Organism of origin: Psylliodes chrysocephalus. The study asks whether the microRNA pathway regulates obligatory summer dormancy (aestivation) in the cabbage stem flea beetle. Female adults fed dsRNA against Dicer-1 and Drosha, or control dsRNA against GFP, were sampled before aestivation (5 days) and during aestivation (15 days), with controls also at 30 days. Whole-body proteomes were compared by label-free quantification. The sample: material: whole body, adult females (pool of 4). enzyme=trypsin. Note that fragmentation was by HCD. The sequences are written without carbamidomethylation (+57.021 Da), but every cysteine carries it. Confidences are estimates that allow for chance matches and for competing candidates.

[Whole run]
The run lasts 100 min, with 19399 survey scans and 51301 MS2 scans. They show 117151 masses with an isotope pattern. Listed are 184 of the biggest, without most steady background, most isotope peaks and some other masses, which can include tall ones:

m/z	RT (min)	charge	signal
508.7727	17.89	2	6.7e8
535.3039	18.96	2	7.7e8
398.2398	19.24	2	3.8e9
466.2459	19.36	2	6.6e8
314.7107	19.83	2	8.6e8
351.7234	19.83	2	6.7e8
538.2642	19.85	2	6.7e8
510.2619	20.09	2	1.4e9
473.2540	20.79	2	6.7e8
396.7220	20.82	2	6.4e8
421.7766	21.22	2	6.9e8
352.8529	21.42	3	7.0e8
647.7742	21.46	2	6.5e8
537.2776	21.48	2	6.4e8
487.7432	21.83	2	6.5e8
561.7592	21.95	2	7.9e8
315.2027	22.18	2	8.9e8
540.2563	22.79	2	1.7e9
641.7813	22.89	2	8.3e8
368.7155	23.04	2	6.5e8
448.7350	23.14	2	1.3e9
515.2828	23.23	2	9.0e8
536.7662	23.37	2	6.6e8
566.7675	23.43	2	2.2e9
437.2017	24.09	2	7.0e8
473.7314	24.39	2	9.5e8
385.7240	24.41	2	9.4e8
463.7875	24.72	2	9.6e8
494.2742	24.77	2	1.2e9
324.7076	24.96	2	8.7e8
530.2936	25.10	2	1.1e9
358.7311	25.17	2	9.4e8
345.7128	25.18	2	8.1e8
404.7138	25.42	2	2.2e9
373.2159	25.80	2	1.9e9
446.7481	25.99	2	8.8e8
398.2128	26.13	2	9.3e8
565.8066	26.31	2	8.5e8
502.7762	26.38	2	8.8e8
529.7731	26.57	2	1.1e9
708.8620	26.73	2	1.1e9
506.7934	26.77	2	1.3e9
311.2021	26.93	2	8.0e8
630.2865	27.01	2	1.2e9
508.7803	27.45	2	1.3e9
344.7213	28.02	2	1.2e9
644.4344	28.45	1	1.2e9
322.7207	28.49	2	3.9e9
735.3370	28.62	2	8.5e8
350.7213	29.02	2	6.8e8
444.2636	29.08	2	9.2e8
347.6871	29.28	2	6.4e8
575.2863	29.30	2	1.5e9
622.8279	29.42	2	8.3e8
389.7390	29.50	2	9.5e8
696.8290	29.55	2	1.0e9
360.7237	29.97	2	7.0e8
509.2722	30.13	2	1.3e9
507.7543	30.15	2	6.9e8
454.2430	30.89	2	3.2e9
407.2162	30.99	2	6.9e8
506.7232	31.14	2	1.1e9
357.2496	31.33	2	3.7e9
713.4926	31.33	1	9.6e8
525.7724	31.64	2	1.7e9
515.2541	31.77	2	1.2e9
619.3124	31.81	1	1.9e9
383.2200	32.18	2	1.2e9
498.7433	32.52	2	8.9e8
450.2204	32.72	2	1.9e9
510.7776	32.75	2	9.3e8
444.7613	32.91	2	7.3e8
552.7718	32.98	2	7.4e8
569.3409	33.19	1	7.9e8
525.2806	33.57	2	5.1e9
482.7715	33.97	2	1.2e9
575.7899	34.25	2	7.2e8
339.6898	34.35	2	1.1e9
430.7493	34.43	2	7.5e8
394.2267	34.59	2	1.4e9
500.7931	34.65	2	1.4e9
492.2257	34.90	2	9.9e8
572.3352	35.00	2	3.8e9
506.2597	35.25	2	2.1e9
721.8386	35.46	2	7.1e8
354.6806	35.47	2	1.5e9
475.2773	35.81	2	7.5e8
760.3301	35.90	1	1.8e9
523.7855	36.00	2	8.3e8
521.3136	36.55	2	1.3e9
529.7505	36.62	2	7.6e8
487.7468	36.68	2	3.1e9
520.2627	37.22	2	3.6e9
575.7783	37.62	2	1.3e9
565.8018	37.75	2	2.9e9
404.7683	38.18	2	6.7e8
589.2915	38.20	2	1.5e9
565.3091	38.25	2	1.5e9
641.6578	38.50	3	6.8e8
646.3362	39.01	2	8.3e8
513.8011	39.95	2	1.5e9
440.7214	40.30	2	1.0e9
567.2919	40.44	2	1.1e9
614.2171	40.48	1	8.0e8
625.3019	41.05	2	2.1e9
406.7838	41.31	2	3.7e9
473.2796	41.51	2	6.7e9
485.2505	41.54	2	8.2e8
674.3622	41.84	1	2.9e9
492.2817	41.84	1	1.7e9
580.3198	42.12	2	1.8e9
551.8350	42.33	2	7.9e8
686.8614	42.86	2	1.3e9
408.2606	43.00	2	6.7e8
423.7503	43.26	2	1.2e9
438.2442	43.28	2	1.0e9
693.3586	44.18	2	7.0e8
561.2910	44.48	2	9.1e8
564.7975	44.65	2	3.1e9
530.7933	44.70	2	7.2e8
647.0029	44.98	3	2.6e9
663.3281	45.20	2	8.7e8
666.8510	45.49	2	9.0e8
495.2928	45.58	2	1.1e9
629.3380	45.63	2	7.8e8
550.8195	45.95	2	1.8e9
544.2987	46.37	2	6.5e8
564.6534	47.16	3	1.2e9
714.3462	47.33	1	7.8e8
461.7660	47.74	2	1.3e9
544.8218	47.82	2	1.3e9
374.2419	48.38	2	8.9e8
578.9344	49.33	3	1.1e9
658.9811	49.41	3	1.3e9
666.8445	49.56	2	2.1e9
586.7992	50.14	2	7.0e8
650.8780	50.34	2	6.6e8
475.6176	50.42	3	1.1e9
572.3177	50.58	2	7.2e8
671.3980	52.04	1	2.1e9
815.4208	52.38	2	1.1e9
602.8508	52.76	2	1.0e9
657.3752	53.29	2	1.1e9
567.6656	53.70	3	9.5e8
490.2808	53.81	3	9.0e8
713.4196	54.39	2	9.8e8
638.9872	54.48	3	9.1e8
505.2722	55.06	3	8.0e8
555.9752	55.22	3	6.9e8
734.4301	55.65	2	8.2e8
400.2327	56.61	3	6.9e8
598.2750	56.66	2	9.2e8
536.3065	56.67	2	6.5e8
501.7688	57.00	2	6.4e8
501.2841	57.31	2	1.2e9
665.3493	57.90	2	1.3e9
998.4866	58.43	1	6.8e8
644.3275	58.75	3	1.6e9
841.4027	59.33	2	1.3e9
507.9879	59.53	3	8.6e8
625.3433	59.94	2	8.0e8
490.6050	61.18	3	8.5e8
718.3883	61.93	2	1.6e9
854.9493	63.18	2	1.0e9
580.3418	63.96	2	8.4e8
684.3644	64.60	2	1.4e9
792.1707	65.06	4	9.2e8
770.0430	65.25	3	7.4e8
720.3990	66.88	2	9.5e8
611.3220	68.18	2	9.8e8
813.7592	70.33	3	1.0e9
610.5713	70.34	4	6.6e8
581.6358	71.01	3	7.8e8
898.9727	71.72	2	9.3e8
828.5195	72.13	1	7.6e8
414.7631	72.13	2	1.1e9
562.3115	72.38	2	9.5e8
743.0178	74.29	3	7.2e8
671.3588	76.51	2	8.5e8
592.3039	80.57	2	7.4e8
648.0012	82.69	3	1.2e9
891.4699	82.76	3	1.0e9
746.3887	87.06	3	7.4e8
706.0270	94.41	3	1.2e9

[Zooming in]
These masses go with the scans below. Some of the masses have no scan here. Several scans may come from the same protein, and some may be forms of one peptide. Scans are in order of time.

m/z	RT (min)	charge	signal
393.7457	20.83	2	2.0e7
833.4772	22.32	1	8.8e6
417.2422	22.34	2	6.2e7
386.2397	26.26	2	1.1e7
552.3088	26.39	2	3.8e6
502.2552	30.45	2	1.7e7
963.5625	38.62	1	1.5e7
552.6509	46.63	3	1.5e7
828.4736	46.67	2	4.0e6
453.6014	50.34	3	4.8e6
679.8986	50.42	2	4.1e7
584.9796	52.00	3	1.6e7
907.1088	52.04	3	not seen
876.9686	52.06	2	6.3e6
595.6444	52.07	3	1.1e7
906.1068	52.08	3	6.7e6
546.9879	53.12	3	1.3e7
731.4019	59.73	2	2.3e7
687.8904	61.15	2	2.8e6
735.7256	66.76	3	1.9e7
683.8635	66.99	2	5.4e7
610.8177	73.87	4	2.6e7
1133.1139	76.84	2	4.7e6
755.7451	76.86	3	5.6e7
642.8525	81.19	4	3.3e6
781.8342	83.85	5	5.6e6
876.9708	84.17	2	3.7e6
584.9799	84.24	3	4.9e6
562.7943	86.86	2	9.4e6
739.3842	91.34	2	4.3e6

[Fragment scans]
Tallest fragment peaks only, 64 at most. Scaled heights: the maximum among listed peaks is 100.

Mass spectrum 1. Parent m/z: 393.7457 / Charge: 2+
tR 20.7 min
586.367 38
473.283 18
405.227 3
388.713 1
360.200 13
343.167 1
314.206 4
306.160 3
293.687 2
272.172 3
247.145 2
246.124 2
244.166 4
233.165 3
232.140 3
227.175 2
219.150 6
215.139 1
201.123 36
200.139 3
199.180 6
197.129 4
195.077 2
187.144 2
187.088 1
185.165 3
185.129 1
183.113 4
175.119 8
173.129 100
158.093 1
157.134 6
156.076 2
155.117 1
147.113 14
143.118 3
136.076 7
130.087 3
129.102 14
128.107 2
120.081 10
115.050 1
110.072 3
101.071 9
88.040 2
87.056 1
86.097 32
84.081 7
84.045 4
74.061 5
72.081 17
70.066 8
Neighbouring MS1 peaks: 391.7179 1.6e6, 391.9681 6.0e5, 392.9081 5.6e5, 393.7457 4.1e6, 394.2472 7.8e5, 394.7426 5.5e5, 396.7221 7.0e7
Explained peaks: 175.119 [y1 +R]; 232.140 [y2 +G]; 360.200 [y3 +Q]; 473.283 [y4 +L]; 586.367 [y5 +L]; 293.687 [y5 2+]; 201.123 [b2 +TV]; 314.206 [b3 +L]; 158.093 [y1-NH3]; 183.113 [b2-H2O]; 74.061 [a1]; 173.129 [a2]; 199.180 [LL-CO internal]; 227.175 [LL internal]; 72.081 [immonium V]; 84.045 [immonium Q-NH3]; 86.097 [immonium L/I]; 101.071 [immonium Q]
Possible peptides:
1) TVLLQGR (confidence 0.80)
2) anything else (confidence 0.20)
From: Large ribosomal subunit protein eL18 (PSYICH_LOCUS1353, A0A9P0CJX5), if the peptide is right

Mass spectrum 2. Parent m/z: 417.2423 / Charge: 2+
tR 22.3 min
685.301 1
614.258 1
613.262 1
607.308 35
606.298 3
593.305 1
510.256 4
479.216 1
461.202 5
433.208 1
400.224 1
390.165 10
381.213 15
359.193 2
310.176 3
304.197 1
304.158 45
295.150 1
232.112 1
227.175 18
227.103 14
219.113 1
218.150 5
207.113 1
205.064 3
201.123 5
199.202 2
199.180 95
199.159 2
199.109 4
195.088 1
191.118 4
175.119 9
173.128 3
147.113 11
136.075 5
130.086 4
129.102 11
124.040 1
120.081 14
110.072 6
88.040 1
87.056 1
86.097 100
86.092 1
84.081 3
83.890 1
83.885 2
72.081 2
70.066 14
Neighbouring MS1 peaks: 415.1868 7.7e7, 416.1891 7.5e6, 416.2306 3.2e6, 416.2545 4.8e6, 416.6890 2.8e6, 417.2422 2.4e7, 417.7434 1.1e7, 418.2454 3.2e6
Explained peaks: 147.113 [y1 +K]; 218.150 [y2 +A]; 381.213 [y3 +Y]; 510.256 [y4 +E]; 607.308 [y5 +P]; 304.158 [y5 2+]; 227.175 [b2 +LI]; 129.102 [y1-H2O]; 130.086 [y1-NH3]; 201.123 [y2-NH3]; 295.150 [y5-H2O 2+]; 199.180 [a2]; 199.109 [PE-CO internal]; 227.103 [PE internal]; 390.165 [PEY internal]; 461.202 [PEYA internal]; 70.066 [immonium P]; 84.081 [immonium K-NH3]; 86.097 [immonium L/I]; 136.075 [immonium Y]
Possible peptides:
1) LIPEYAK (confidence 0.98)
From: N-acetylneuraminate lyase (PSYICH_LOCUS7811, A0A9P0CSU4)

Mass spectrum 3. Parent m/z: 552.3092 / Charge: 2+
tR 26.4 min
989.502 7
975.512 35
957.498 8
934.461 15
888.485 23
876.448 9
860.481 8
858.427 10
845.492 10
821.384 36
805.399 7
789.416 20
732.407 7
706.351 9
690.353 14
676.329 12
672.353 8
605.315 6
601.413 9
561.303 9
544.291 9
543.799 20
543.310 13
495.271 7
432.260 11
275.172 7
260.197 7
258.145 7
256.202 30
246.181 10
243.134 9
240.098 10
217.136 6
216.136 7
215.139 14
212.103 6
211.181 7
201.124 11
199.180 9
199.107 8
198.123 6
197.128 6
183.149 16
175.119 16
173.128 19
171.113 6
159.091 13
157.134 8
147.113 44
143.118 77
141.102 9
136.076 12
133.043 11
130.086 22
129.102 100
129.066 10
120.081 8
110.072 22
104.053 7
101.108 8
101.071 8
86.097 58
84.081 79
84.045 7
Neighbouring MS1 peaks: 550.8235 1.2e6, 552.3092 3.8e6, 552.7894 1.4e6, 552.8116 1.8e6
Explained peaks: 147.113 [y1 +K]; 246.181 [y2 +V]; 432.260 [y3 +W]; 561.303 [y4 +E]; 690.353 [y5 +E]; 789.416 [y6 +V]; 888.485 [y7 +V]; 975.512 [y8 +S]; 216.136 [b2 +KS]; 543.310 [b5 +VVE]; 672.353 [b6 +E]; 858.427 [b7 +W]; 957.498 [b8 +V]; 129.102 [y1-H2O]; 130.086 [y1-NH3]; 198.123 [b2-H2O]; 199.107 [b2-NH3]; 101.108 [a1]; 543.799 [p-NH3 2+]; 84.045 [immonium E-H2O]; 84.081 [immonium K-NH3]; 159.091 [immonium W]
Possible peptides:
1) KSVVEEWVK (confidence 0.99)
From: N-acetylneuraminate lyase (PSYICH_LOCUS7811, A0A9P0CSU4)

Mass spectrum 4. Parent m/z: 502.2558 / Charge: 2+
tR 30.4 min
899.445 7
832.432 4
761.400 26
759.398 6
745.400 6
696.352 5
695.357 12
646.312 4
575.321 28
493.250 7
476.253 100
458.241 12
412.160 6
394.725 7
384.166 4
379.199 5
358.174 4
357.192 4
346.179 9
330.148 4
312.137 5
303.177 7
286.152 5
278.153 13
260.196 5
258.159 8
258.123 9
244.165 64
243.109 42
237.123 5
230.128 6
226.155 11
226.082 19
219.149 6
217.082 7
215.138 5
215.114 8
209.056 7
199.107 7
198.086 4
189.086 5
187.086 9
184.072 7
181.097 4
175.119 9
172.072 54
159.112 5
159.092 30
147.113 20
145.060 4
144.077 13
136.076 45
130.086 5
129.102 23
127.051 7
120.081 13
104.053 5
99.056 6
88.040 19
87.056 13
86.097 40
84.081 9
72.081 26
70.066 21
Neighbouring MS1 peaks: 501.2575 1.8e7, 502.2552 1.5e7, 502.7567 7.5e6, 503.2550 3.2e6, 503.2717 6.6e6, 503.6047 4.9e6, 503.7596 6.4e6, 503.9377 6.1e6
Explained peaks: 147.113 [y1 +K]; 278.153 [y2 +M]; 379.199 [y3 +T]; 476.253 [y4 +P]; 575.321 [y5 +V]; 761.400 [y6 +W]; 832.432 [y7 +A]; 172.072 [b2 +NG]; 243.109 [b3 +A]; 129.102 [y1-H2O]; 130.086 [y1-NH3]; 458.241 [y4-H2O]; 226.082 [b3-NH3]; 412.160 [b4-NH3]; 87.056 [a1]; 144.077 [a2]; 215.114 [a3]; 493.250 [p-H2O 2+]; 181.097 [PT-H2O internal]; 199.107 [PT internal]; 230.128 [AW-CO internal]; 258.123 [AW internal]; 258.159 [WV-CO internal]; 286.152 [WV internal]; 312.137 [PTM-H2O internal]; 330.148 [PTM internal]; 357.192 [AWV internal]; 70.066 [immonium P]; 72.081 [immonium V]; 84.081 [immonium K-NH3]; 104.053 [immonium M]; 159.092 [immonium W]
Possible peptides:
1) NGAWVPTMK (confidence 0.99)
From: N-acetylneuraminate lyase (PSYICH_LOCUS7811, A0A9P0CSU4)

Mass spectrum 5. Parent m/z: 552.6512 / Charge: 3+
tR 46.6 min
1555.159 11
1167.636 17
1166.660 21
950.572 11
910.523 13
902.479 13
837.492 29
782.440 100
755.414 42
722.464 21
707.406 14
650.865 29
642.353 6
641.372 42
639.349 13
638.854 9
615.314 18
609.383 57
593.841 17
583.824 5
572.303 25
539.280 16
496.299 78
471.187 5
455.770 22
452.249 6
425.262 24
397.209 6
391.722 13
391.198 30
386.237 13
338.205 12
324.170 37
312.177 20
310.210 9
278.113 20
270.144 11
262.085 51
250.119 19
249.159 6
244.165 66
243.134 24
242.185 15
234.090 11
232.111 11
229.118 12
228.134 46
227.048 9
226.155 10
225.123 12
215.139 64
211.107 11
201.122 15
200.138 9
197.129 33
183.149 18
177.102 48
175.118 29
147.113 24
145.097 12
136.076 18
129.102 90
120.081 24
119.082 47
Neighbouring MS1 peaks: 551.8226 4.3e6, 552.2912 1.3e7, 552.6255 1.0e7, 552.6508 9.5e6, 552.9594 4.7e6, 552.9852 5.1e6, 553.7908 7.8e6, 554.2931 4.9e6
Explained peaks: 147.113 [y1 +K]; 244.165 [y2 +P]; 386.237 [y4 +AA]; 572.303 [y6 +GE]; 782.440 [y8 +PI]; 391.722 [y8 2+]; 910.523 [y9 +K]; 455.770 [y9 2+]; 593.841 [y11 2+ +YL]; 650.865 [y12 2+ +N]; 707.406 [y13 2+ +I]; 243.134 [b2 +EL]; 755.414 [b14 2+]; 129.102 [y1-H2O]; 226.155 [y2-H2O]; 642.353 [y12-NH3 2+]; 225.123 [b2-H2O]; 338.205 [b3-H2O]; 452.249 [b4-H2O]; 615.314 [b5-H2O]; 215.139 [a2]; 391.198 [INY internal]; 397.209 [PIGE internal]; 539.280 [PIGEAA internal]; 136.076 [immonium Y]
Possible peptides:
1) ELINYLKPIGEAAPK (confidence 0.99)
From: N-acetylneuraminate lyase (PSYICH_LOCUS7811, A0A9P0CSU4)

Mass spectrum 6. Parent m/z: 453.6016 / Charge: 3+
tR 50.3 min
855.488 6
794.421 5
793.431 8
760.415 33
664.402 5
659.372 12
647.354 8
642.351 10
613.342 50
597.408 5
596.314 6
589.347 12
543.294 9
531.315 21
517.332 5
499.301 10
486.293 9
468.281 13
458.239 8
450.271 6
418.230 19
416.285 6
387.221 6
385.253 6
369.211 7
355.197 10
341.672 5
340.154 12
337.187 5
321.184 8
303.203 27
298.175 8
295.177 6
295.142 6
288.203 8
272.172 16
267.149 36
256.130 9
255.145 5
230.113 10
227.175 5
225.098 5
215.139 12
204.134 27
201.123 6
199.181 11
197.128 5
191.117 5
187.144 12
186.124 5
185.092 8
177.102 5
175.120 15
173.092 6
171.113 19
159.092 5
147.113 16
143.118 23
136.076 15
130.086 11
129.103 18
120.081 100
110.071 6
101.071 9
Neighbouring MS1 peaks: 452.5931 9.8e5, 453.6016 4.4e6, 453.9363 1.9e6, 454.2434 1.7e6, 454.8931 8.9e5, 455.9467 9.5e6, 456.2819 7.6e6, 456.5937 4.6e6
Explained peaks: 147.113 [y1 +K]; 204.134 [y2 +G]; 303.203 [y3 +V]; 418.230 [y4 +D]; 531.315 [y5 +I]; 659.372 [y6 +Q]; 760.415 [y7 +T]; 171.113 [b2 +VA]; 486.293 [b5 +TTL]; 129.103 [y1-H2O]; 130.086 [y1-NH3]; 186.124 [y2-H2O]; 642.351 [y6-NH3]; 321.184 [y6-H2O 2+]; 855.488 [y8-H2O]; 355.197 [b4-H2O]; 468.281 [b5-H2O]; 143.118 [a2]; 387.221 [ATTL internal]; 101.071 [immonium Q]
Possible peptides:
1) VATTLLTQIDVGK (confidence 0.99)
From: N-acetylneuraminate lyase (PSYICH_LOCUS7811, A0A9P0CSU4)

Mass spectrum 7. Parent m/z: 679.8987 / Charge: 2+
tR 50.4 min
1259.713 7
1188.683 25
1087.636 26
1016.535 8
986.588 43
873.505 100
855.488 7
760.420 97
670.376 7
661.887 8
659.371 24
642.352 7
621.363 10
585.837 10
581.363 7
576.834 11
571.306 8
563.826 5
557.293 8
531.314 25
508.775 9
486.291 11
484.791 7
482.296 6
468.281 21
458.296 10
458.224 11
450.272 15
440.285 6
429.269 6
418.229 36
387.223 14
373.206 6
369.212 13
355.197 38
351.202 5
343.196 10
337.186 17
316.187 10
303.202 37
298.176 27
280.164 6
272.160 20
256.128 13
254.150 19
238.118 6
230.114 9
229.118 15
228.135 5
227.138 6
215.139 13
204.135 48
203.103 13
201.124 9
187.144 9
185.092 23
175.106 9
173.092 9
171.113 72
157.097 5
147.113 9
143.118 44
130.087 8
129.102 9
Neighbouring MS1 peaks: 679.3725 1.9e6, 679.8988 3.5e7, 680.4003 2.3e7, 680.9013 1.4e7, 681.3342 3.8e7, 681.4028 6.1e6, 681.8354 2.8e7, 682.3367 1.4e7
The same neutral mass as scan 6, in a different charge state and at about the same time. The peaks in common include scan 6's b5, y1, y2, y3, y4, y5, y6 and y7.
Explained peaks: 147.113 [y1 +K]; 204.135 [y2 +G]; 303.202 [y3 +V]; 418.229 [y4 +D]; 531.314 [y5 +I]; 659.371 [y6 +Q]; 760.420 [y7 +T]; 873.505 [y8 +L]; 986.588 [y9 +L]; 1087.636 [y10 +T]; 1188.683 [y11 +T]; 1259.713 [y12 +A]; 171.113 [b2 +VA]; 272.160 [b3 +T]; 373.206 [b4 +T]; 486.291 [b5 +L]; 129.102 [y1-H2O]; 130.087 [y1-NH3]; 642.352 [y6-NH3]; 855.488 [y8-H2O]; 484.791 [y9-H2O 2+]; 585.837 [y11-H2O 2+]; 621.363 [y12-H2O 2+]; 254.150 [b3-H2O]; 355.197 [b4-H2O]; 468.281 [b5-H2O]; 581.363 [b6-H2O]; 143.118 [a2]; 458.296 [a5]; 157.097 [VG internal]; 173.092 [AT internal]; 175.106 [TT-CO internal]; 185.092 [TT-H2O internal]; 187.144 [TL-CO internal]; 201.124 [ID-CO internal]; 203.103 [TT internal]; 215.139 [TL internal]; 229.118 [ID internal]; 230.114 [TQ internal]; 298.176 [TTL-H2O internal]; 316.187 [TTL internal]; 343.196 [LTQ internal]; 387.223 [ATTL internal]; 429.269 [TTLL internal]; 458.224 [TQID internal]
Possible peptides:
1) VATTLLTQIDVGK (confidence 0.99)
From: N-acetylneuraminate lyase (PSYICH_LOCUS7811, A0A9P0CSU4)

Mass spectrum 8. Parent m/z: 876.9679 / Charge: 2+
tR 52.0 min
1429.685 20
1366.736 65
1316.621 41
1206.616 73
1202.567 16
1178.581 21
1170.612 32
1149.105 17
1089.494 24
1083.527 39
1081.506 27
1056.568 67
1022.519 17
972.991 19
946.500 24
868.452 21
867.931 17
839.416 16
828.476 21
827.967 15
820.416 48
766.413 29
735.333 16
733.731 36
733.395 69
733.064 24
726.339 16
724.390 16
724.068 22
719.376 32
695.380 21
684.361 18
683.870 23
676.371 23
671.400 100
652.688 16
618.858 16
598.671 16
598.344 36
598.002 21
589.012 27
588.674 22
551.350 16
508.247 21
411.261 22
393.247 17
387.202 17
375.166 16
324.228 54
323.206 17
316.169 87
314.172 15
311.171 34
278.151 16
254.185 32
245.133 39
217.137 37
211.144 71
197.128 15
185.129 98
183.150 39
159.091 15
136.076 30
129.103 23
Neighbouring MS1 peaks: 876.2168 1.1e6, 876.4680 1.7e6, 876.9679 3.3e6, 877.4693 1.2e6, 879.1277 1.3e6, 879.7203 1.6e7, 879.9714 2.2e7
Explained peaks: 278.151 [y2 +MK]; 508.247 [y4 +TE]; 1089.494 [y9]; 1202.567 [y10 +L]; 1316.621 [y11 +N]; 1429.685 [y12 +L]; 820.416 [y14 2+ +PL]; 211.144 [b2 +LP]; 324.228 [b3 +L]; 551.350 [b5 +LN]; 129.103 [y1-H2O]; 183.150 [a2]; 868.452 [p-NH3 2+]
Possible peptides:
1) LPLLNLTDEHVTEMK (confidence 0.95)
From: N-acetylneuraminate lyase (PSYICH_LOCUS7811, A0A9P0CSU4)

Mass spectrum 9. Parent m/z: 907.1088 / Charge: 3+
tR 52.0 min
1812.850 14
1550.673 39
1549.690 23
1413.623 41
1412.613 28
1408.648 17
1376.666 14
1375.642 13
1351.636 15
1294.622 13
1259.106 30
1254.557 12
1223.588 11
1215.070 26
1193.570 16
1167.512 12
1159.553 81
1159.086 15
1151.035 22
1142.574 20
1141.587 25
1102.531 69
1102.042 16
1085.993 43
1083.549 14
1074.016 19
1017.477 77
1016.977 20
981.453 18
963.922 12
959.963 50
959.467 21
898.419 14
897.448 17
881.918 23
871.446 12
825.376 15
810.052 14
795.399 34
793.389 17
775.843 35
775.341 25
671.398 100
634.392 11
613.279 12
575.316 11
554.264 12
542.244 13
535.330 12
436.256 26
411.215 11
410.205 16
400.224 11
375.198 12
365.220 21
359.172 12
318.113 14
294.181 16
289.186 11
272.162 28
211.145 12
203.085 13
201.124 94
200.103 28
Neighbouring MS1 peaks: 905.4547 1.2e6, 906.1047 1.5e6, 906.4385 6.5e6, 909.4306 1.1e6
Explained peaks: 375.198 [y3 +AER]; 575.316 [y5 +TV]; 793.389 [y7 +SM]; 981.453 [y9 +GM]; 1167.512 [y11 +GE]; 1254.557 [y12 +S]; 1412.613 [y14 +GT]; 1549.690 [y15 +H]; 775.341 [y15 2+]; 959.467 [y19 2+]; 1016.977 [y20 2+ +D]; 1102.042 [y22 2+ +GI]; 1159.553 [y23 2+ +N(+0.98)]; 1223.588 [y24 2+ +Q]; 1259.106 [y25 2+ +A]; 201.124 [b2 +SL]; 272.162 [b3 +A]; 400.224 [b4 +Q]; 897.448 [b19 2+]; 1151.035 [y23-NH3 2+]; 1215.070 [y24-NH3 2+]; 554.264 [b6-H2O]; 795.399 [b17-H2O 2+]; 318.113 [EGM internal]; 775.843 [y15 2+ isotope]; 959.963 [y19 2+ isotope]; 1017.477 [y20 2+ isotope]; 1413.623 [y14 isotope]
Possible peptides:
1) SLAQN(+0.98)GIDGVLVHGTSGEGMSMTVAER selected as M+2 (confidence 0.85)
2) SLAQNGIDGVLVHGTSGEGMSMTVAER selected as M+3 (confidence 0.05)
Deamidation and a 13C precursor both add about 1 Da.
From: N-acetylneuraminate lyase (PSYICH_LOCUS7811, A0A9P0CSU4)

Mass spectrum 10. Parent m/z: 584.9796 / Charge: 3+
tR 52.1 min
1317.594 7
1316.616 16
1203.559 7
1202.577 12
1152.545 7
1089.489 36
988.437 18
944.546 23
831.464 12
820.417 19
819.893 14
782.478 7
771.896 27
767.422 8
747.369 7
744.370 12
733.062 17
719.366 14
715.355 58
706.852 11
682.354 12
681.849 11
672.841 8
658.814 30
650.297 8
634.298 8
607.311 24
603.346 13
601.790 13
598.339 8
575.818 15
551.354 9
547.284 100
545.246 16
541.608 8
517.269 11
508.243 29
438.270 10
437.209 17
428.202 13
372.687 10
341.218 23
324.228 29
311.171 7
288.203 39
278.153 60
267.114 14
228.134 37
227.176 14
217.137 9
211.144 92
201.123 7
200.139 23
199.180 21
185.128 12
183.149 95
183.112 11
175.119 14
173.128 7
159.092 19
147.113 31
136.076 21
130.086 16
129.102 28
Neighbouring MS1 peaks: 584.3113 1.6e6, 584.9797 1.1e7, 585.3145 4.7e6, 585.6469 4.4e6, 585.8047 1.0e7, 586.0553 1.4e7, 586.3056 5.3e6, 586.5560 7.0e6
Same neutral mass as scan 8, in a different charge state and at about the same time. Recurring here: that scan's b3, b5, y2, y4, y9, y10, y11 and y14 2+.
Explained peaks: 147.113 [y1 +K]; 278.153 [y2 +M]; 508.243 [y4 +TE]; 607.311 [y5 +V]; 744.370 [y6 +H]; 372.687 [y6 2+]; 437.209 [y7 2+ +E]; 988.437 [y8 +D]; 1089.489 [y9 +T]; 545.246 [y9 2+]; 1202.577 [y10 +L]; 601.790 [y10 2+]; 1316.616 [y11 +N]; 658.814 [y11 2+]; 715.355 [y12 2+ +L]; 771.896 [y13 2+ +L]; 820.417 [y14 2+ +P]; 547.284 [y14 3+]; 211.144 [b2 +LP]; 324.228 [b3 +L]; 551.354 [b5 +LN]; 129.102 [y1-H2O]; 130.086 [y1-NH3]; 428.202 [y7-H2O 2+]; 650.297 [y11-NH3 2+]; 183.149 [a2]; 173.128 [VT-CO internal]; 183.112 [VT-H2O internal]; 199.180 [LL-CO internal]; 200.139 [LN-CO internal]; 201.123 [VT internal]; 227.176 [LL internal]; 228.134 [LN internal]; 341.218 [LLN internal]; 438.270 [PLLN internal]
Possible peptides:
1) LPLLNLTDEHVTEMK (confidence 0.99)
From: N-acetylneuraminate lyase (PSYICH_LOCUS7811, A0A9P0CSU4)

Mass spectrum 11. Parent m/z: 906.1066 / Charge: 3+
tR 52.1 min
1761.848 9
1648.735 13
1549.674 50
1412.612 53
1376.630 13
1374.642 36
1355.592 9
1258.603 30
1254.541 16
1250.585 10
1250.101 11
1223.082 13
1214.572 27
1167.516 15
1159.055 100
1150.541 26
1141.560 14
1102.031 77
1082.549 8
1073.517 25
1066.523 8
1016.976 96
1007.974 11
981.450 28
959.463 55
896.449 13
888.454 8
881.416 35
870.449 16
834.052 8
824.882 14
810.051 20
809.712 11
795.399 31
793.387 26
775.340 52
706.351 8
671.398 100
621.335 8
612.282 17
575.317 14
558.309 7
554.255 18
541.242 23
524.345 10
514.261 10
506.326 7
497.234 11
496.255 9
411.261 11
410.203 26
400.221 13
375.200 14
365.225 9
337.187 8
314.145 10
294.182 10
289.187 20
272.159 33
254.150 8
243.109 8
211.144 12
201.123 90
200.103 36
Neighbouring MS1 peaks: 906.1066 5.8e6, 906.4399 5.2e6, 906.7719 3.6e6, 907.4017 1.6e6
Explained peaks: 375.200 [y3 +AER]; 575.317 [y5 +TV]; 706.351 [y6 +M]; 793.387 [y7 +S]; 981.450 [y9 +GM]; 1167.516 [y11 +GE]; 1254.541 [y12 +S]; 1355.592 [y13 +T]; 1412.612 [y14 +G]; 1549.674 [y15 +H]; 775.340 [y15 2+]; 1648.735 [y16 +V]; 824.882 [y16 2+]; 1761.848 [y17 +L]; 881.416 [y17 2+]; 959.463 [y19 2+ +GV]; 1016.976 [y20 2+ +D]; 1073.517 [y21 2+ +I]; 1102.031 [y22 2+ +G]; 1159.055 [y23 2+ +N]; 1223.082 [y24 2+ +Q]; 1258.603 [y25 2+ +A]; 201.123 [b2 +SL]; 272.159 [b3 +A]; 400.221 [b4 +Q]; 514.261 [b5 +N]; 1007.974 [y20-H2O 2+]; 1150.541 [y23-NH3 2+]; 1214.572 [y24-NH3 2+]; 1250.101 [y25-NH3 2+]; 254.150 [b3-H2O]; 496.255 [b5-H2O]; 497.234 [b5-NH3]; 554.255 [b6-NH3]; 795.399 [b17-NH3 2+]; 200.103 [AQ internal]; 243.109 [QN internal]; 314.145 [AQN internal]
Possible peptides:
1) SLAQNGIDGVLVHGTSGEGMSMTVAER (confidence 0.99)
From: N-acetylneuraminate lyase (PSYICH_LOCUS7811, A0A9P0CSU4)

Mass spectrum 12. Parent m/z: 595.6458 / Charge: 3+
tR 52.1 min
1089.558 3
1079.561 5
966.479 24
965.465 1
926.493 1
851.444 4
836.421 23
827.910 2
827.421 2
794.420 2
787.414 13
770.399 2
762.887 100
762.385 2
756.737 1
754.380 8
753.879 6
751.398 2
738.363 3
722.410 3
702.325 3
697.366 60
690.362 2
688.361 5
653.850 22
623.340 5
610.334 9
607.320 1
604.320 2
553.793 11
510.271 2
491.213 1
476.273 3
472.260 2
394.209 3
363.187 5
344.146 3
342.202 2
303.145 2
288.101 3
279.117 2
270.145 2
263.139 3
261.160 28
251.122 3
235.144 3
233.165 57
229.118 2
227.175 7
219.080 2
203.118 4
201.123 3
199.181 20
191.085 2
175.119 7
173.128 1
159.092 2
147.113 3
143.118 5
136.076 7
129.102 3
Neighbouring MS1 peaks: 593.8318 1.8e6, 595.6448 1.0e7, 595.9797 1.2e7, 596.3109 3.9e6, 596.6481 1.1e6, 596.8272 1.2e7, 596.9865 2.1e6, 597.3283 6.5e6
Explained peaks: 175.119 [y1 +R]; 690.362 [y6]; 787.414 [y7 +P]; 394.209 [y7 2+]; 472.260 [y8 2+ +R]; 553.793 [y9 2+ +Y]; 610.334 [y10 2+ +I]; 653.850 [y11 2+ +S]; 697.366 [y12 2+ +S]; 762.887 [y13 2+ +M]; 836.421 [y14 2+ +F]; 261.160 [b2 +LF]; 762.385 [b13 2+]; 926.493 [y8-NH3]; 1089.558 [y9-NH3]; 688.361 [y12-H2O 2+]; 754.380 [y13-NH3 2+]; 827.421 [y14-H2O 2+]; 827.910 [y14-NH3 2+]; 753.879 [b13-NH3 2+]; 233.165 [a2]; 173.128 [SI-CO internal]; 191.085 [MS-CO internal]; 201.123 [SI internal]; 219.080 [MS internal]; 251.122 [FM-CO internal]; 279.117 [FM internal]; 136.076 [immonium Y]
Possible peptides:
1) LFMSSIYRPPMSLSR (confidence 0.99)
From: Large ribosomal subunit protein eL18 (PSYICH_LOCUS1353, A0A9P0CJX5)

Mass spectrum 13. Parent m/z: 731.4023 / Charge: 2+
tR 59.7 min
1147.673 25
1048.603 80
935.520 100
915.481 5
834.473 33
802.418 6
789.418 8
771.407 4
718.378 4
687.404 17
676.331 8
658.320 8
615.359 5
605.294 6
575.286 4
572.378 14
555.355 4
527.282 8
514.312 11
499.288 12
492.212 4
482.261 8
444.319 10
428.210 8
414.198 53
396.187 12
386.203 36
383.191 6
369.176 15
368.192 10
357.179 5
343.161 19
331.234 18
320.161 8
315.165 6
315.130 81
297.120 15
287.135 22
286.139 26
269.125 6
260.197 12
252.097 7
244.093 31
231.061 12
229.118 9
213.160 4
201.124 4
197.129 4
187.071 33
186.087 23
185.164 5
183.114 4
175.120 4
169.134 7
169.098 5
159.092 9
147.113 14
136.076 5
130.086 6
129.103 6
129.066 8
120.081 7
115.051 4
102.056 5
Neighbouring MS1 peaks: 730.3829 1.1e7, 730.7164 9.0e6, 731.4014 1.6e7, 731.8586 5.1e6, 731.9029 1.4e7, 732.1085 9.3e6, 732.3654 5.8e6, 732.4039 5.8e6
Explained peaks: 147.113 [y1 +K]; 260.197 [y2 +L]; 331.234 [y3 +A]; 444.319 [y4 +L]; 572.378 [y5 +Q]; 687.404 [y6 +D]; 834.473 [y7 +F]; 935.520 [y8 +T]; 1048.603 [y9 +I]; 1147.673 [y10 +V]; 129.066 [b2 +AG]; 186.087 [b3 +G]; 315.130 [b4 +E]; 414.198 [b5 +V]; 527.282 [b6 +I]; 129.103 [y1-H2O]; 130.086 [y1-NH3]; 555.355 [y5-NH3]; 297.120 [b4-H2O]; 396.187 [b5-H2O]; 287.135 [a4]; 386.203 [a5]; 499.288 [a6]; 115.051 [GG internal]; 185.164 [VI-CO internal]; 187.071 [GE internal]; 201.124 [EV-CO internal]; 213.160 [VI internal]; 229.118 [EV internal]; 244.093 [DQ internal]; 286.139 [GEV internal]; 343.161 [GGEV internal]; 357.179 [DQL internal]; 492.212 [TFDQ internal]; 102.056 [immonium E]; 120.081 [immonium F]
Possible peptides:
1) AGGEVITFDQLALK (confidence 0.99)
From: Large ribosomal subunit protein eL18 (PSYICH_LOCUS1353, A0A9P0CJX5)

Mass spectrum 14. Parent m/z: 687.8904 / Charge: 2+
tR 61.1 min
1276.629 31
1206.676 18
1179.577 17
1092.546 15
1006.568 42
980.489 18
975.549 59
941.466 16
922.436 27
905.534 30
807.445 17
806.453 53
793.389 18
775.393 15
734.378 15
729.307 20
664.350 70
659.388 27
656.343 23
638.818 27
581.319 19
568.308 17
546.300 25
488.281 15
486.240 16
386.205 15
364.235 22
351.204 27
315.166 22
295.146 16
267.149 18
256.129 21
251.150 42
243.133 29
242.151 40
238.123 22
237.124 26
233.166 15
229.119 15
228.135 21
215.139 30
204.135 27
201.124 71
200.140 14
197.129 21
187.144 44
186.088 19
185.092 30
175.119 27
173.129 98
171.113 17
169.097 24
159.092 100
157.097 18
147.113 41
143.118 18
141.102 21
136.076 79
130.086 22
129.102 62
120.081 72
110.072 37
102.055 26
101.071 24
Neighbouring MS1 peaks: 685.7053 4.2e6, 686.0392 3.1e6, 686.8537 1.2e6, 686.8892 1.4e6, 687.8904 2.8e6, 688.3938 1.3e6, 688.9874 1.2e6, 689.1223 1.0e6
Explained peaks: 175.119 [y1 +R]; 546.300 [y6]; 659.388 [y7 +L]; 806.453 [y8 +F]; 1006.568 [y10 +TV]; 1206.676 [y12 +SL]; 169.097 [b2 +AP]; 256.129 [b3 +S]; 351.204 [b4-H2O]; 141.102 [a2]; 228.135 [a3]; 120.081 [immonium F]
Possible peptides:
1) APSLTVFLTGAAAR (confidence 0.99)
From: DNA-directed RNA polymerase subunit (PSYICH_LOCUS11660, A0A9P0D1H2)
Further peaks fit a co-eluting peptide: SLNASIQAPSGLEEPCFLK (3+), giving 147.113 [y1]; 201.124 [b2]; 315.166 [b3]; 386.205 [b4]; 664.350 [y5]; 793.389 [y6]; 922.436 [y7]; 1092.546 [y9]; 1179.577 [y10]; 1276.629 [y11]

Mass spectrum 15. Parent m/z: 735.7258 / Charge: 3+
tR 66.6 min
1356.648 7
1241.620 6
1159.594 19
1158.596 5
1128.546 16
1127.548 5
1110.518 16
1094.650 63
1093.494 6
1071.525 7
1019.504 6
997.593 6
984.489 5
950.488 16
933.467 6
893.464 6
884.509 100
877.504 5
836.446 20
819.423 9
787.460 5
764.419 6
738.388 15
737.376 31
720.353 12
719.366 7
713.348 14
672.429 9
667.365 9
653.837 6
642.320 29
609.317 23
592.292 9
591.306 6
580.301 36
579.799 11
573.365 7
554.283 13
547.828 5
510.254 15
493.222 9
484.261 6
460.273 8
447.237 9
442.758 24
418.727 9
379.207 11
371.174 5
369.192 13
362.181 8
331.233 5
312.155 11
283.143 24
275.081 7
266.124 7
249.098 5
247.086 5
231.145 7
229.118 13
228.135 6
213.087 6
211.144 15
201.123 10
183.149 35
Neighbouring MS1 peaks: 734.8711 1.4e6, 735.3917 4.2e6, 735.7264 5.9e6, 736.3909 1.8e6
Explained peaks: 331.233 [y3 +LAK]; 460.273 [y4 +E]; 573.365 [y5 +L]; 672.429 [y6 +V]; 787.460 [y7 +D]; 884.509 [y8 +P]; 442.758 [y8 2+]; 997.593 [y9 +L]; 1094.650 [y10 +P]; 547.828 [y10 2+]; 266.124 [b2 +QH]; 379.207 [b3 +L]; 510.254 [b4 +M]; 609.317 [b5 +V]; 737.376 [b6 +Q]; 369.192 [b6 2+]; 836.446 [b7 +V]; 418.727 [b7 2+]; 893.464 [b8 +G]; 447.237 [b8 2+]; 950.488 [b9 +G]; 1110.518 [b10 +C]; 201.123 [y2-NH3]; 249.098 [b2-NH3]; 362.181 [b3-NH3]; 493.222 [b4-NH3]; 591.306 [b5-H2O]; 592.292 [b5-NH3]; 719.366 [b6-H2O]; 720.353 [b6-NH3]; 819.423 [b7-NH3]; 933.467 [b9-NH3]; 1093.494 [b10-NH3]; 183.149 [PL-CO internal]; 211.144 [PL internal]; 213.087 [PD internal]; 228.135 [VQ internal]; 275.081 [GGC internal]; 312.155 [PDV internal]; 371.174 [CPL internal]; 554.283 [PDVLE internal]; 667.365 [PDVLEL internal]
Possible peptides:
1) QHLMVQVGGCPLPDVLELAK selected as M+1 (confidence 0.99)
From: N-acetylneuraminate lyase (PSYICH_LOCUS7811, A0A9P0CSU4)

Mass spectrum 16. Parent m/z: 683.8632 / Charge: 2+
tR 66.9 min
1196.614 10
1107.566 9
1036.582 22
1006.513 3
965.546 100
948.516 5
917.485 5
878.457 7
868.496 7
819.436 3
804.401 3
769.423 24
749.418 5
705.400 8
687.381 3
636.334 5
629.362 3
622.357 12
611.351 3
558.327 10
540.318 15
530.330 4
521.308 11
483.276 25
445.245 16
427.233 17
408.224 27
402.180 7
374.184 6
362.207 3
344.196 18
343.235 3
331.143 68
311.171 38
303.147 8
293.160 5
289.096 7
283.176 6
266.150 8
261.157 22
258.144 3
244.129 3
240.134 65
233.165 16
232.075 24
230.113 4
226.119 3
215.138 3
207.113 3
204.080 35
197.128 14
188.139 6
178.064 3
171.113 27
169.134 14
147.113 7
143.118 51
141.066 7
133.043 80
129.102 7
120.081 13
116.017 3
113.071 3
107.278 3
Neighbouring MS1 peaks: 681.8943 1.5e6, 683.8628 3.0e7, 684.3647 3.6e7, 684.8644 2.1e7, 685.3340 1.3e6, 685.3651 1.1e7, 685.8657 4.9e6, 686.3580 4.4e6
Explained peaks: 147.113 [y1 +K]; 261.157 [y2 +N]; 408.224 [y3 +F]; 521.308 [y4 +I]; 622.357 [y5 +T]; 769.423 [y6 +F]; 868.496 [y7 +V]; 965.546 [y8 +P]; 483.276 [y8 2+]; 1036.582 [y9 +A]; 1196.614 [y10 +C]; 171.113 [b2 +GL]; 331.143 [b3 +C]; 402.180 [b4 +A]; 129.102 [y1-H2O]; 244.129 [y2-NH3]; 948.516 [y8-NH3]; 143.118 [a2]; 303.147 [a3]; 374.184 [a4]; 169.134 [PV-CO internal]; 197.128 [PV internal]; 204.080 [CA-CO internal]; 215.138 [TI internal]; 232.075 [CA internal]; 344.196 [PVF internal]; 362.207 [FTI internal]; 445.245 [PVFT internal]; 558.327 [PVFTI internal]; 705.400 [PVFTIF internal]; 120.081 [immonium F]; 133.043 [immonium C(cam)]
Possible peptides:
1) GLCAPVFTIFNK (confidence 0.99)
From: N-acetylneuraminate lyase (PSYICH_LOCUS7811, A0A9P0CSU4)

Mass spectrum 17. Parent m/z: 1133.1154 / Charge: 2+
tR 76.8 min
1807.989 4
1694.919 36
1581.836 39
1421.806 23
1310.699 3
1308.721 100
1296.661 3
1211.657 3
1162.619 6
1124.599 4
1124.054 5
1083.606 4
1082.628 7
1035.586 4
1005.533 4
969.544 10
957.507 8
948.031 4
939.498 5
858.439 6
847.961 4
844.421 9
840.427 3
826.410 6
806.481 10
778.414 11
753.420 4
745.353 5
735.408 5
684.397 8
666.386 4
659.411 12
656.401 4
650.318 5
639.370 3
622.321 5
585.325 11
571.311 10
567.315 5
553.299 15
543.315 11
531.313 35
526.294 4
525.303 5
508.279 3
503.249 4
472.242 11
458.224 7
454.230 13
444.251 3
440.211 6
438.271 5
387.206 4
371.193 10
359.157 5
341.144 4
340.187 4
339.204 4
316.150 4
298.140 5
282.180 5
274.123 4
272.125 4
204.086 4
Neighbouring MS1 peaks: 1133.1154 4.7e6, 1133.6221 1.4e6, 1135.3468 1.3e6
Explained peaks: 531.313 [y5]; 659.411 [y6 +K]; 806.481 [y7 +F]; 969.544 [y8 +Y]; 1082.628 [y9 +L]; 1211.657 [y10 +E]; 1308.721 [y11 +P]; 1421.806 [y12 +L]; 1581.836 [y13 +C]; 1694.919 [y14 +L]; 847.961 [y14 2+]; 1807.989 [y15 +I]; 948.031 [y16 2+ +S]; 1005.533 [y17 2+ +D]; 371.193 [b4]; 458.224 [b5 +S]; 571.311 [b6 +I]; 684.397 [b7 +L]; 844.421 [b8 +C]; 957.507 [b9 +L]; 440.211 [b5-H2O]; 553.299 [b6-H2O]; 666.386 [b7-H2O]; 826.410 [b8-H2O]; 939.498 [b9-H2O]; 543.315 [a6]; 656.401 [a7]; 1124.599 [p-NH3 2+]; 272.125 [GVD internal]; 274.123 [LC internal]; 298.140 [DSI-H2O internal]; 316.150 [DSI internal]; 340.187 [LPE internal]; 359.157 [GVDS internal]; 387.206 [ILC internal]; 503.249 [PELY internal]; 650.318 [PELYF internal]; 778.414 [PELYFK internal]
Possible peptides:
1) VGVDSILCLPELYFKPSTVK (confidence 0.99)
From: N-acetylneuraminate lyase (PSYICH_LOCUS7811, A0A9P0CSU4)

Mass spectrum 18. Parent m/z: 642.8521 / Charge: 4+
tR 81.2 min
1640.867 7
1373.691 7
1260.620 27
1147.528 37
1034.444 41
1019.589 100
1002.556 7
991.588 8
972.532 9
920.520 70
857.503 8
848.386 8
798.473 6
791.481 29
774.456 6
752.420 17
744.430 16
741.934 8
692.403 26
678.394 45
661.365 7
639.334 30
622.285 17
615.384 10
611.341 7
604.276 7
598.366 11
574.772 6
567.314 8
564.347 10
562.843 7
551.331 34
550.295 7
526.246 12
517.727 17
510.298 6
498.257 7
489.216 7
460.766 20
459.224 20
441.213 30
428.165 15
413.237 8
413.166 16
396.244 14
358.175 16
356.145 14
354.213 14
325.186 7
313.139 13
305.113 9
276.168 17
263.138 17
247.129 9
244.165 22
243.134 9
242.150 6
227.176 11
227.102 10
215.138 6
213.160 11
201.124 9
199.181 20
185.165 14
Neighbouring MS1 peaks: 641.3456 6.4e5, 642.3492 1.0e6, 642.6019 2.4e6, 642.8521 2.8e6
Explained peaks: nothing assigned
Possible peptides: unassigned

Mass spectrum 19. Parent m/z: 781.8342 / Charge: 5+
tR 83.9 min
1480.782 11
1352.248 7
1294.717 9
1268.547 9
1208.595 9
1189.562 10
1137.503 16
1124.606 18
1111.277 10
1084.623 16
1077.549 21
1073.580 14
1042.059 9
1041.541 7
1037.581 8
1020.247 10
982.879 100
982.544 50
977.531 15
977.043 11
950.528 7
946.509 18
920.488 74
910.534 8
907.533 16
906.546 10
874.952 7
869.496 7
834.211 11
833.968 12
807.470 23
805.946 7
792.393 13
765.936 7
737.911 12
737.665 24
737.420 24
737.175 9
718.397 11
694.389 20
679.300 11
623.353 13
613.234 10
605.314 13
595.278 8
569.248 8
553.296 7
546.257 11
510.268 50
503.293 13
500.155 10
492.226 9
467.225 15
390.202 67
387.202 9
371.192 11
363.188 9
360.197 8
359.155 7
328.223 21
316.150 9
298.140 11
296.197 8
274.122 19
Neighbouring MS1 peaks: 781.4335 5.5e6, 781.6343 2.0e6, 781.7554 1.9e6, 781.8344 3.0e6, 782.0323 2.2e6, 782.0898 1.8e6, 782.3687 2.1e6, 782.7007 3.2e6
Explained peaks: 910.534 [y9]; 1084.623 [y20 2+]; 869.496 [y23 3+ +YFK]; 982.544 [y26 3+ +PEL]; 1020.247 [y27 3+ +L]; 1073.580 [y28 3+ +C]; 1111.277 [y29 3+ +L]; 371.192 [b4]; 1294.717 [y23-H2O 2+]; 553.296 [b6-H2O]; 982.879 [y26 3+ isotope]
Possible peptides:
1) VGVDSILCLPELYFKPSTVKELINYLKPIGEAAPK selected as M+3 (confidence 0.60)
2) anything else (confidence 0.40)
From: N-acetylneuraminate lyase (PSYICH_LOCUS7811, A0A9P0CSU4), if the peptide is right

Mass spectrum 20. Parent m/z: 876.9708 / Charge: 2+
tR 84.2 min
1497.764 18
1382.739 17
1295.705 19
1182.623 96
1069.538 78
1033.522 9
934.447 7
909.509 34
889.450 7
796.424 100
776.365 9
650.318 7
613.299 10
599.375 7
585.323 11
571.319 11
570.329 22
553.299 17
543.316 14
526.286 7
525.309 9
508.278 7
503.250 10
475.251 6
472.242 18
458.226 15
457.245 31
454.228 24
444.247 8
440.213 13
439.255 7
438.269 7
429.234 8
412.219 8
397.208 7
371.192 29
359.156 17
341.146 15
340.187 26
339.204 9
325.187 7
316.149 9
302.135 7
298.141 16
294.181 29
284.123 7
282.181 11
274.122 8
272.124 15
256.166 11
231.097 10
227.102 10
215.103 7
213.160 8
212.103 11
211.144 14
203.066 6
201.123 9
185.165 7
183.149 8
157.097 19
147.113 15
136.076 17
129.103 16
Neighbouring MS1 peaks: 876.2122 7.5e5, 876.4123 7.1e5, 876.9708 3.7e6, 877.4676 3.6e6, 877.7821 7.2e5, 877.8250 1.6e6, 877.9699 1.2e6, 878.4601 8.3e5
Relative to scan 17, the neutral mass is about 512.29 Da lighter. Recurring here: that scan's b4 and b5. Shifted by that mass: scan 17's y8 to 457.245 (y3 here), y9 to 570.329 (y4 here), y11 to 796.424 (y6 here), y12 to 909.509 (y7 here), y13 to 1069.538 (y8 here).
Explained peaks: 147.113 [y1 +K]; 294.181 [y2 +F]; 457.245 [y3 +Y]; 570.329 [y4 +L]; 796.424 [y6 +PE]; 909.509 [y7 +L]; 1069.538 [y8 +C]; 1182.623 [y9 +L]; 1295.705 [y10 +I]; 1382.739 [y11 +S]; 1497.764 [y12 +D]; 157.097 [b2 +VG]; 256.166 [b3 +V]; 371.192 [b4 +D]; 458.226 [b5 +S]; 440.213 [b5-H2O]; 553.299 [b6-H2O]; 129.103 [a2]; 183.149 [LP-CO internal]; 201.123 [SI internal]; 203.066 [DS internal]; 211.144 [LP internal]; 215.103 [VD internal]; 227.102 [PE internal]; 272.124 [GVD internal]; 274.122 [LC internal]; 284.123 [VDS-H2O internal]; 298.141 [DSI-H2O internal]; 302.135 [VDS internal]; 316.149 [DSI internal]; 340.187 [LPE internal]; 359.156 [GVDS internal]; 429.234 [DSIL internal]; 503.250 [PELY internal]; 650.318 [PELYF internal]; 136.076 [immonium Y]
Possible peptides:
1) VGVDSILCLPELYFK (confidence 0.99)
From: N-acetylneuraminate lyase (PSYICH_LOCUS7811, A0A9P0CSU4)

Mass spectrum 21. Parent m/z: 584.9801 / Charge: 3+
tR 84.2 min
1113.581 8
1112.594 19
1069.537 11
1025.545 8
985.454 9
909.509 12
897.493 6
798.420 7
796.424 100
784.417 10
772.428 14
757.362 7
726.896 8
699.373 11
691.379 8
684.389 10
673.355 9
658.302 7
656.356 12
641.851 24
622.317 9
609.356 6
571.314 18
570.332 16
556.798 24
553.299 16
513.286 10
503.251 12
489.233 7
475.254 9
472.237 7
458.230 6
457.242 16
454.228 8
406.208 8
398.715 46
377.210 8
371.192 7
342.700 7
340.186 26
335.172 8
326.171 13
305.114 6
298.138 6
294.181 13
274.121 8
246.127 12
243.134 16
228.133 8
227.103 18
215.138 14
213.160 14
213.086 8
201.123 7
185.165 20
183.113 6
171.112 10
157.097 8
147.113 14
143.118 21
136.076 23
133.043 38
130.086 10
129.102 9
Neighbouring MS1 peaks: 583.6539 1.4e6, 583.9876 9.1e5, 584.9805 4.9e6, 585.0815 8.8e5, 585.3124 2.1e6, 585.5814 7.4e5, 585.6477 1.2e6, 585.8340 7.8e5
Same neutral mass as scan 20, at another charge and at about the same time. The peaks in common include scan 20's b5, y1, y2, y3, y4, y6, y7 and y8.
Explained peaks: 147.113 [y1 +K]; 294.181 [y2 +F]; 457.242 [y3 +Y]; 570.332 [y4 +L]; 699.373 [y5 +E]; 796.424 [y6 +P]; 398.715 [y6 2+]; 909.509 [y7 +L]; 1069.537 [y8 +C]; 157.097 [b2 +VG]; 371.192 [b4 +VD]; 458.230 [b5 +S]; 571.314 [b6 +I]; 684.389 [b7 +L]; 130.086 [y1-NH3]; 553.299 [b6-H2O]; 129.102 [a2]; 340.186 [LPE internal]; 503.251 [PELY internal]; 133.043 [immonium C(cam)]; 136.076 [immonium Y]
Possible peptides:
1) VGVDSILCLPELYFK (confidence 0.99)
From: N-acetylneuraminate lyase (PSYICH_LOCUS7811, A0A9P0CSU4)

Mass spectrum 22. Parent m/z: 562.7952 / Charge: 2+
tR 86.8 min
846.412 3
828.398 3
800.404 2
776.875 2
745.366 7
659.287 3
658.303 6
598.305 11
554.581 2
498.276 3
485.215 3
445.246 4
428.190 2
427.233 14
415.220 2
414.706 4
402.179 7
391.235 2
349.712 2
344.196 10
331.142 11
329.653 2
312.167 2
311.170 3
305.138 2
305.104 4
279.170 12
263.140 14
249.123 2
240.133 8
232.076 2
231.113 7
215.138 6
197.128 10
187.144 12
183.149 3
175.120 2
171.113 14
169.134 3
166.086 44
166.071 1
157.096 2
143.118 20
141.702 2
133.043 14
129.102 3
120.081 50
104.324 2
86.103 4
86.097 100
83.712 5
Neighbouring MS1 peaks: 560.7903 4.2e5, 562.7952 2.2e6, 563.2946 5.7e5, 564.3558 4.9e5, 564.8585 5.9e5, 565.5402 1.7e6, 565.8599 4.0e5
Against scan 16, the neutral mass is about 242.14 Da lighter. Recurring here: that scan's b2, b3 and b4. Shifted by that mass: scan 16's y3 to 166.086 (y1 here), y4 to 279.170 (y2 here).
Explained peaks: 166.086 [y1 +F]; 279.170 [y2 +I]; 171.113 [b2 +GL]; 331.142 [b3 +C]; 402.179 [b4 +A]; 598.305 [b6 +PV]; 745.366 [b7 +F]; 846.412 [b8 +T]; 828.398 [b8-H2O]; 143.118 [a2]; 169.134 [PV-CO internal]; 187.144 [TI-CO internal]; 197.128 [PV internal]; 215.138 [TI internal]; 231.113 [FT-H2O internal]; 232.076 [CA internal]; 249.123 [FT internal]; 344.196 [PVF internal]; 445.246 [PVFT internal]; 86.097 [immonium L/I]; 120.081 [immonium F]; 133.043 [immonium C(cam)]
Possible peptides:
1) GLCAPVFTIF (confidence 0.99)
From: N-acetylneuraminate lyase (PSYICH_LOCUS7811, A0A9P0CSU4)

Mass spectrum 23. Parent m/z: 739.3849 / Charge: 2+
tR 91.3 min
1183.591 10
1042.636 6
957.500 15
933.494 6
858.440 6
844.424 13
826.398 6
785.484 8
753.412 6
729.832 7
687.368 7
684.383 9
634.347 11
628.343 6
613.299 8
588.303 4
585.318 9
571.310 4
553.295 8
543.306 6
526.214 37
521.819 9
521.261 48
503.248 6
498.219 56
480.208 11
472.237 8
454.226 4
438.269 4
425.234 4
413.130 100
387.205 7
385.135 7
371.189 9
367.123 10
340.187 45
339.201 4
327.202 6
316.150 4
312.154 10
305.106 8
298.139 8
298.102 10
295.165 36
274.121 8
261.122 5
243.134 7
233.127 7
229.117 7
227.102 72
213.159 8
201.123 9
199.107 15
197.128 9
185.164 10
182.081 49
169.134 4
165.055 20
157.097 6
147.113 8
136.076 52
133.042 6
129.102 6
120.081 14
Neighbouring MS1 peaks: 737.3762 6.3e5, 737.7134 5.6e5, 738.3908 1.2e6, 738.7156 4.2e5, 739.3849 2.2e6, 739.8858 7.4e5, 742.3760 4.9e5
Relative to scan 21, the neutral mass is about 275.16 Da lighter. Shared peaks include scan 21's b2, b4, b6 and b7. Shifted by that mass: scan 21's y3 to 182.081 (y1 here), y4 to 295.165 (y2 here), y6 to 521.261 (y4 here), y7 to 634.347 (y5 here).
Explained peaks: 182.081 [y1 +Y]; 295.165 [y2 +L]; 521.261 [y4 +PE]; 634.347 [y5 +L]; 157.097 [b2 +VG]; 371.189 [b4 +VD]; 571.310 [b6 +SI]; 684.383 [b7 +L]; 844.424 [b8 +C]; 957.500 [b9 +L]; 1183.591 [b11 +PE]; 503.248 [y4-H2O]; 553.295 [b6-H2O]; 826.398 [b8-H2O]; 129.102 [a2]; 298.139 [DSI-H2O internal]; 316.150 [DSI internal]; 340.187 [LPE internal]; 387.205 [ILC internal]; 133.042 [immonium C(cam)]; 136.076 [immonium Y]
Possible peptides:
1) VGVDSILCLPELY (confidence 0.99)
From: N-acetylneuraminate lyase (PSYICH_LOCUS7811, A0A9P0CSU4)

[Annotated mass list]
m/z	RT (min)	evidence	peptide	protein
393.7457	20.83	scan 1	TVLLQGR (uncertain)	Large ribosomal subunit protein eL18 (A0A9P0CJX5), if the peptide is right
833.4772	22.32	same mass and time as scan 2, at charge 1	LIPEYAK	N-acetylneuraminate lyase (A0A9P0CSU4)
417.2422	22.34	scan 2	LIPEYAK	N-acetylneuraminate lyase (A0A9P0CSU4)
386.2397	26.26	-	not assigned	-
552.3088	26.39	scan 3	KSVVEEWVK	N-acetylneuraminate lyase (A0A9P0CSU4)
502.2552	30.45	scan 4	NGAWVPTMK	N-acetylneuraminate lyase (A0A9P0CSU4)
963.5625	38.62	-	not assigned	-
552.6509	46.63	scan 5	ELINYLKPIGEAAPK	N-acetylneuraminate lyase (A0A9P0CSU4)
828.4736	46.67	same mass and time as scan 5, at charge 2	ELINYLKPIGEAAPK	N-acetylneuraminate lyase (A0A9P0CSU4)
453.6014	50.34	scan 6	VATTLLTQIDVGK	N-acetylneuraminate lyase (A0A9P0CSU4)
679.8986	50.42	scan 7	VATTLLTQIDVGK	N-acetylneuraminate lyase (A0A9P0CSU4)
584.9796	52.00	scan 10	LPLLNLTDEHVTEMK	N-acetylneuraminate lyase (A0A9P0CSU4)
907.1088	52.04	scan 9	SLAQN(+0.98)GIDGVLVHGTSGEGMSMTVAER selected as M+2	N-acetylneuraminate lyase (A0A9P0CSU4)
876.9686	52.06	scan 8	LPLLNLTDEHVTEMK	N-acetylneuraminate lyase (A0A9P0CSU4)
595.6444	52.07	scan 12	LFMSSIYRPPMSLSR	Large ribosomal subunit protein eL18 (A0A9P0CJX5)
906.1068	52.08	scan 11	SLAQNGIDGVLVHGTSGEGMSMTVAER	N-acetylneuraminate lyase (A0A9P0CSU4)
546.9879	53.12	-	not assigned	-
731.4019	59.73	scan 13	AGGEVITFDQLALK	Large ribosomal subunit protein eL18 (A0A9P0CJX5)
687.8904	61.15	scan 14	APSLTVFLTGAAAR	DNA-directed RNA polymerase subunit (A0A9P0D1H2)
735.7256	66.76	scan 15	QHLMVQVGGCPLPDVLELAK selected as M+1	N-acetylneuraminate lyase (A0A9P0CSU4)
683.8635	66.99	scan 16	GLCAPVFTIFNK	N-acetylneuraminate lyase (A0A9P0CSU4)
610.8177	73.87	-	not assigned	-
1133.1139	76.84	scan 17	VGVDSILCLPELYFKPSTVK	N-acetylneuraminate lyase (A0A9P0CSU4)
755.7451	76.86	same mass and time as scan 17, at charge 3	VGVDSILCLPELYFKPSTVK	N-acetylneuraminate lyase (A0A9P0CSU4)
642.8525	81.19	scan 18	not assigned	-
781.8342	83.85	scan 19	VGVDSILCLPELYFKPSTVKELINYLKPIGEAAPK selected as M+3 (uncertain)	N-acetylneuraminate lyase (A0A9P0CSU4), if the peptide is right
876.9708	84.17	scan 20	VGVDSILCLPELYFK	N-acetylneuraminate lyase (A0A9P0CSU4)
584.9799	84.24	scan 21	VGVDSILCLPELYFK	N-acetylneuraminate lyase (A0A9P0CSU4)
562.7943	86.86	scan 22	GLCAPVFTIF	N-acetylneuraminate lyase (A0A9P0CSU4)
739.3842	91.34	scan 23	VGVDSILCLPELY	N-acetylneuraminate lyase (A0A9P0CSU4)

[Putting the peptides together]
- Scans 2, 3, 4, 5, 6, 7, 8, 9, 10, 11, 15, 16, 17, 20, 21, 22 and 23: 13 peptides of N-acetylneuraminate lyase (PSYICH_LOCUS7811, A0A9P0CSU4). These scans cover residues 8-19, 27-69, 76-95, 100-134, 255-276 and 279-293 of its 302 residues. Scan 19 may belong here too.
- Scans 12 and 13: 2 peptides of Large ribosomal subunit protein eL18 (PSYICH_LOCUS1353, A0A9P0CJX5). These scans cover residues 51-65 and 116-129 of its 188 residues. Scan 1 may belong here too.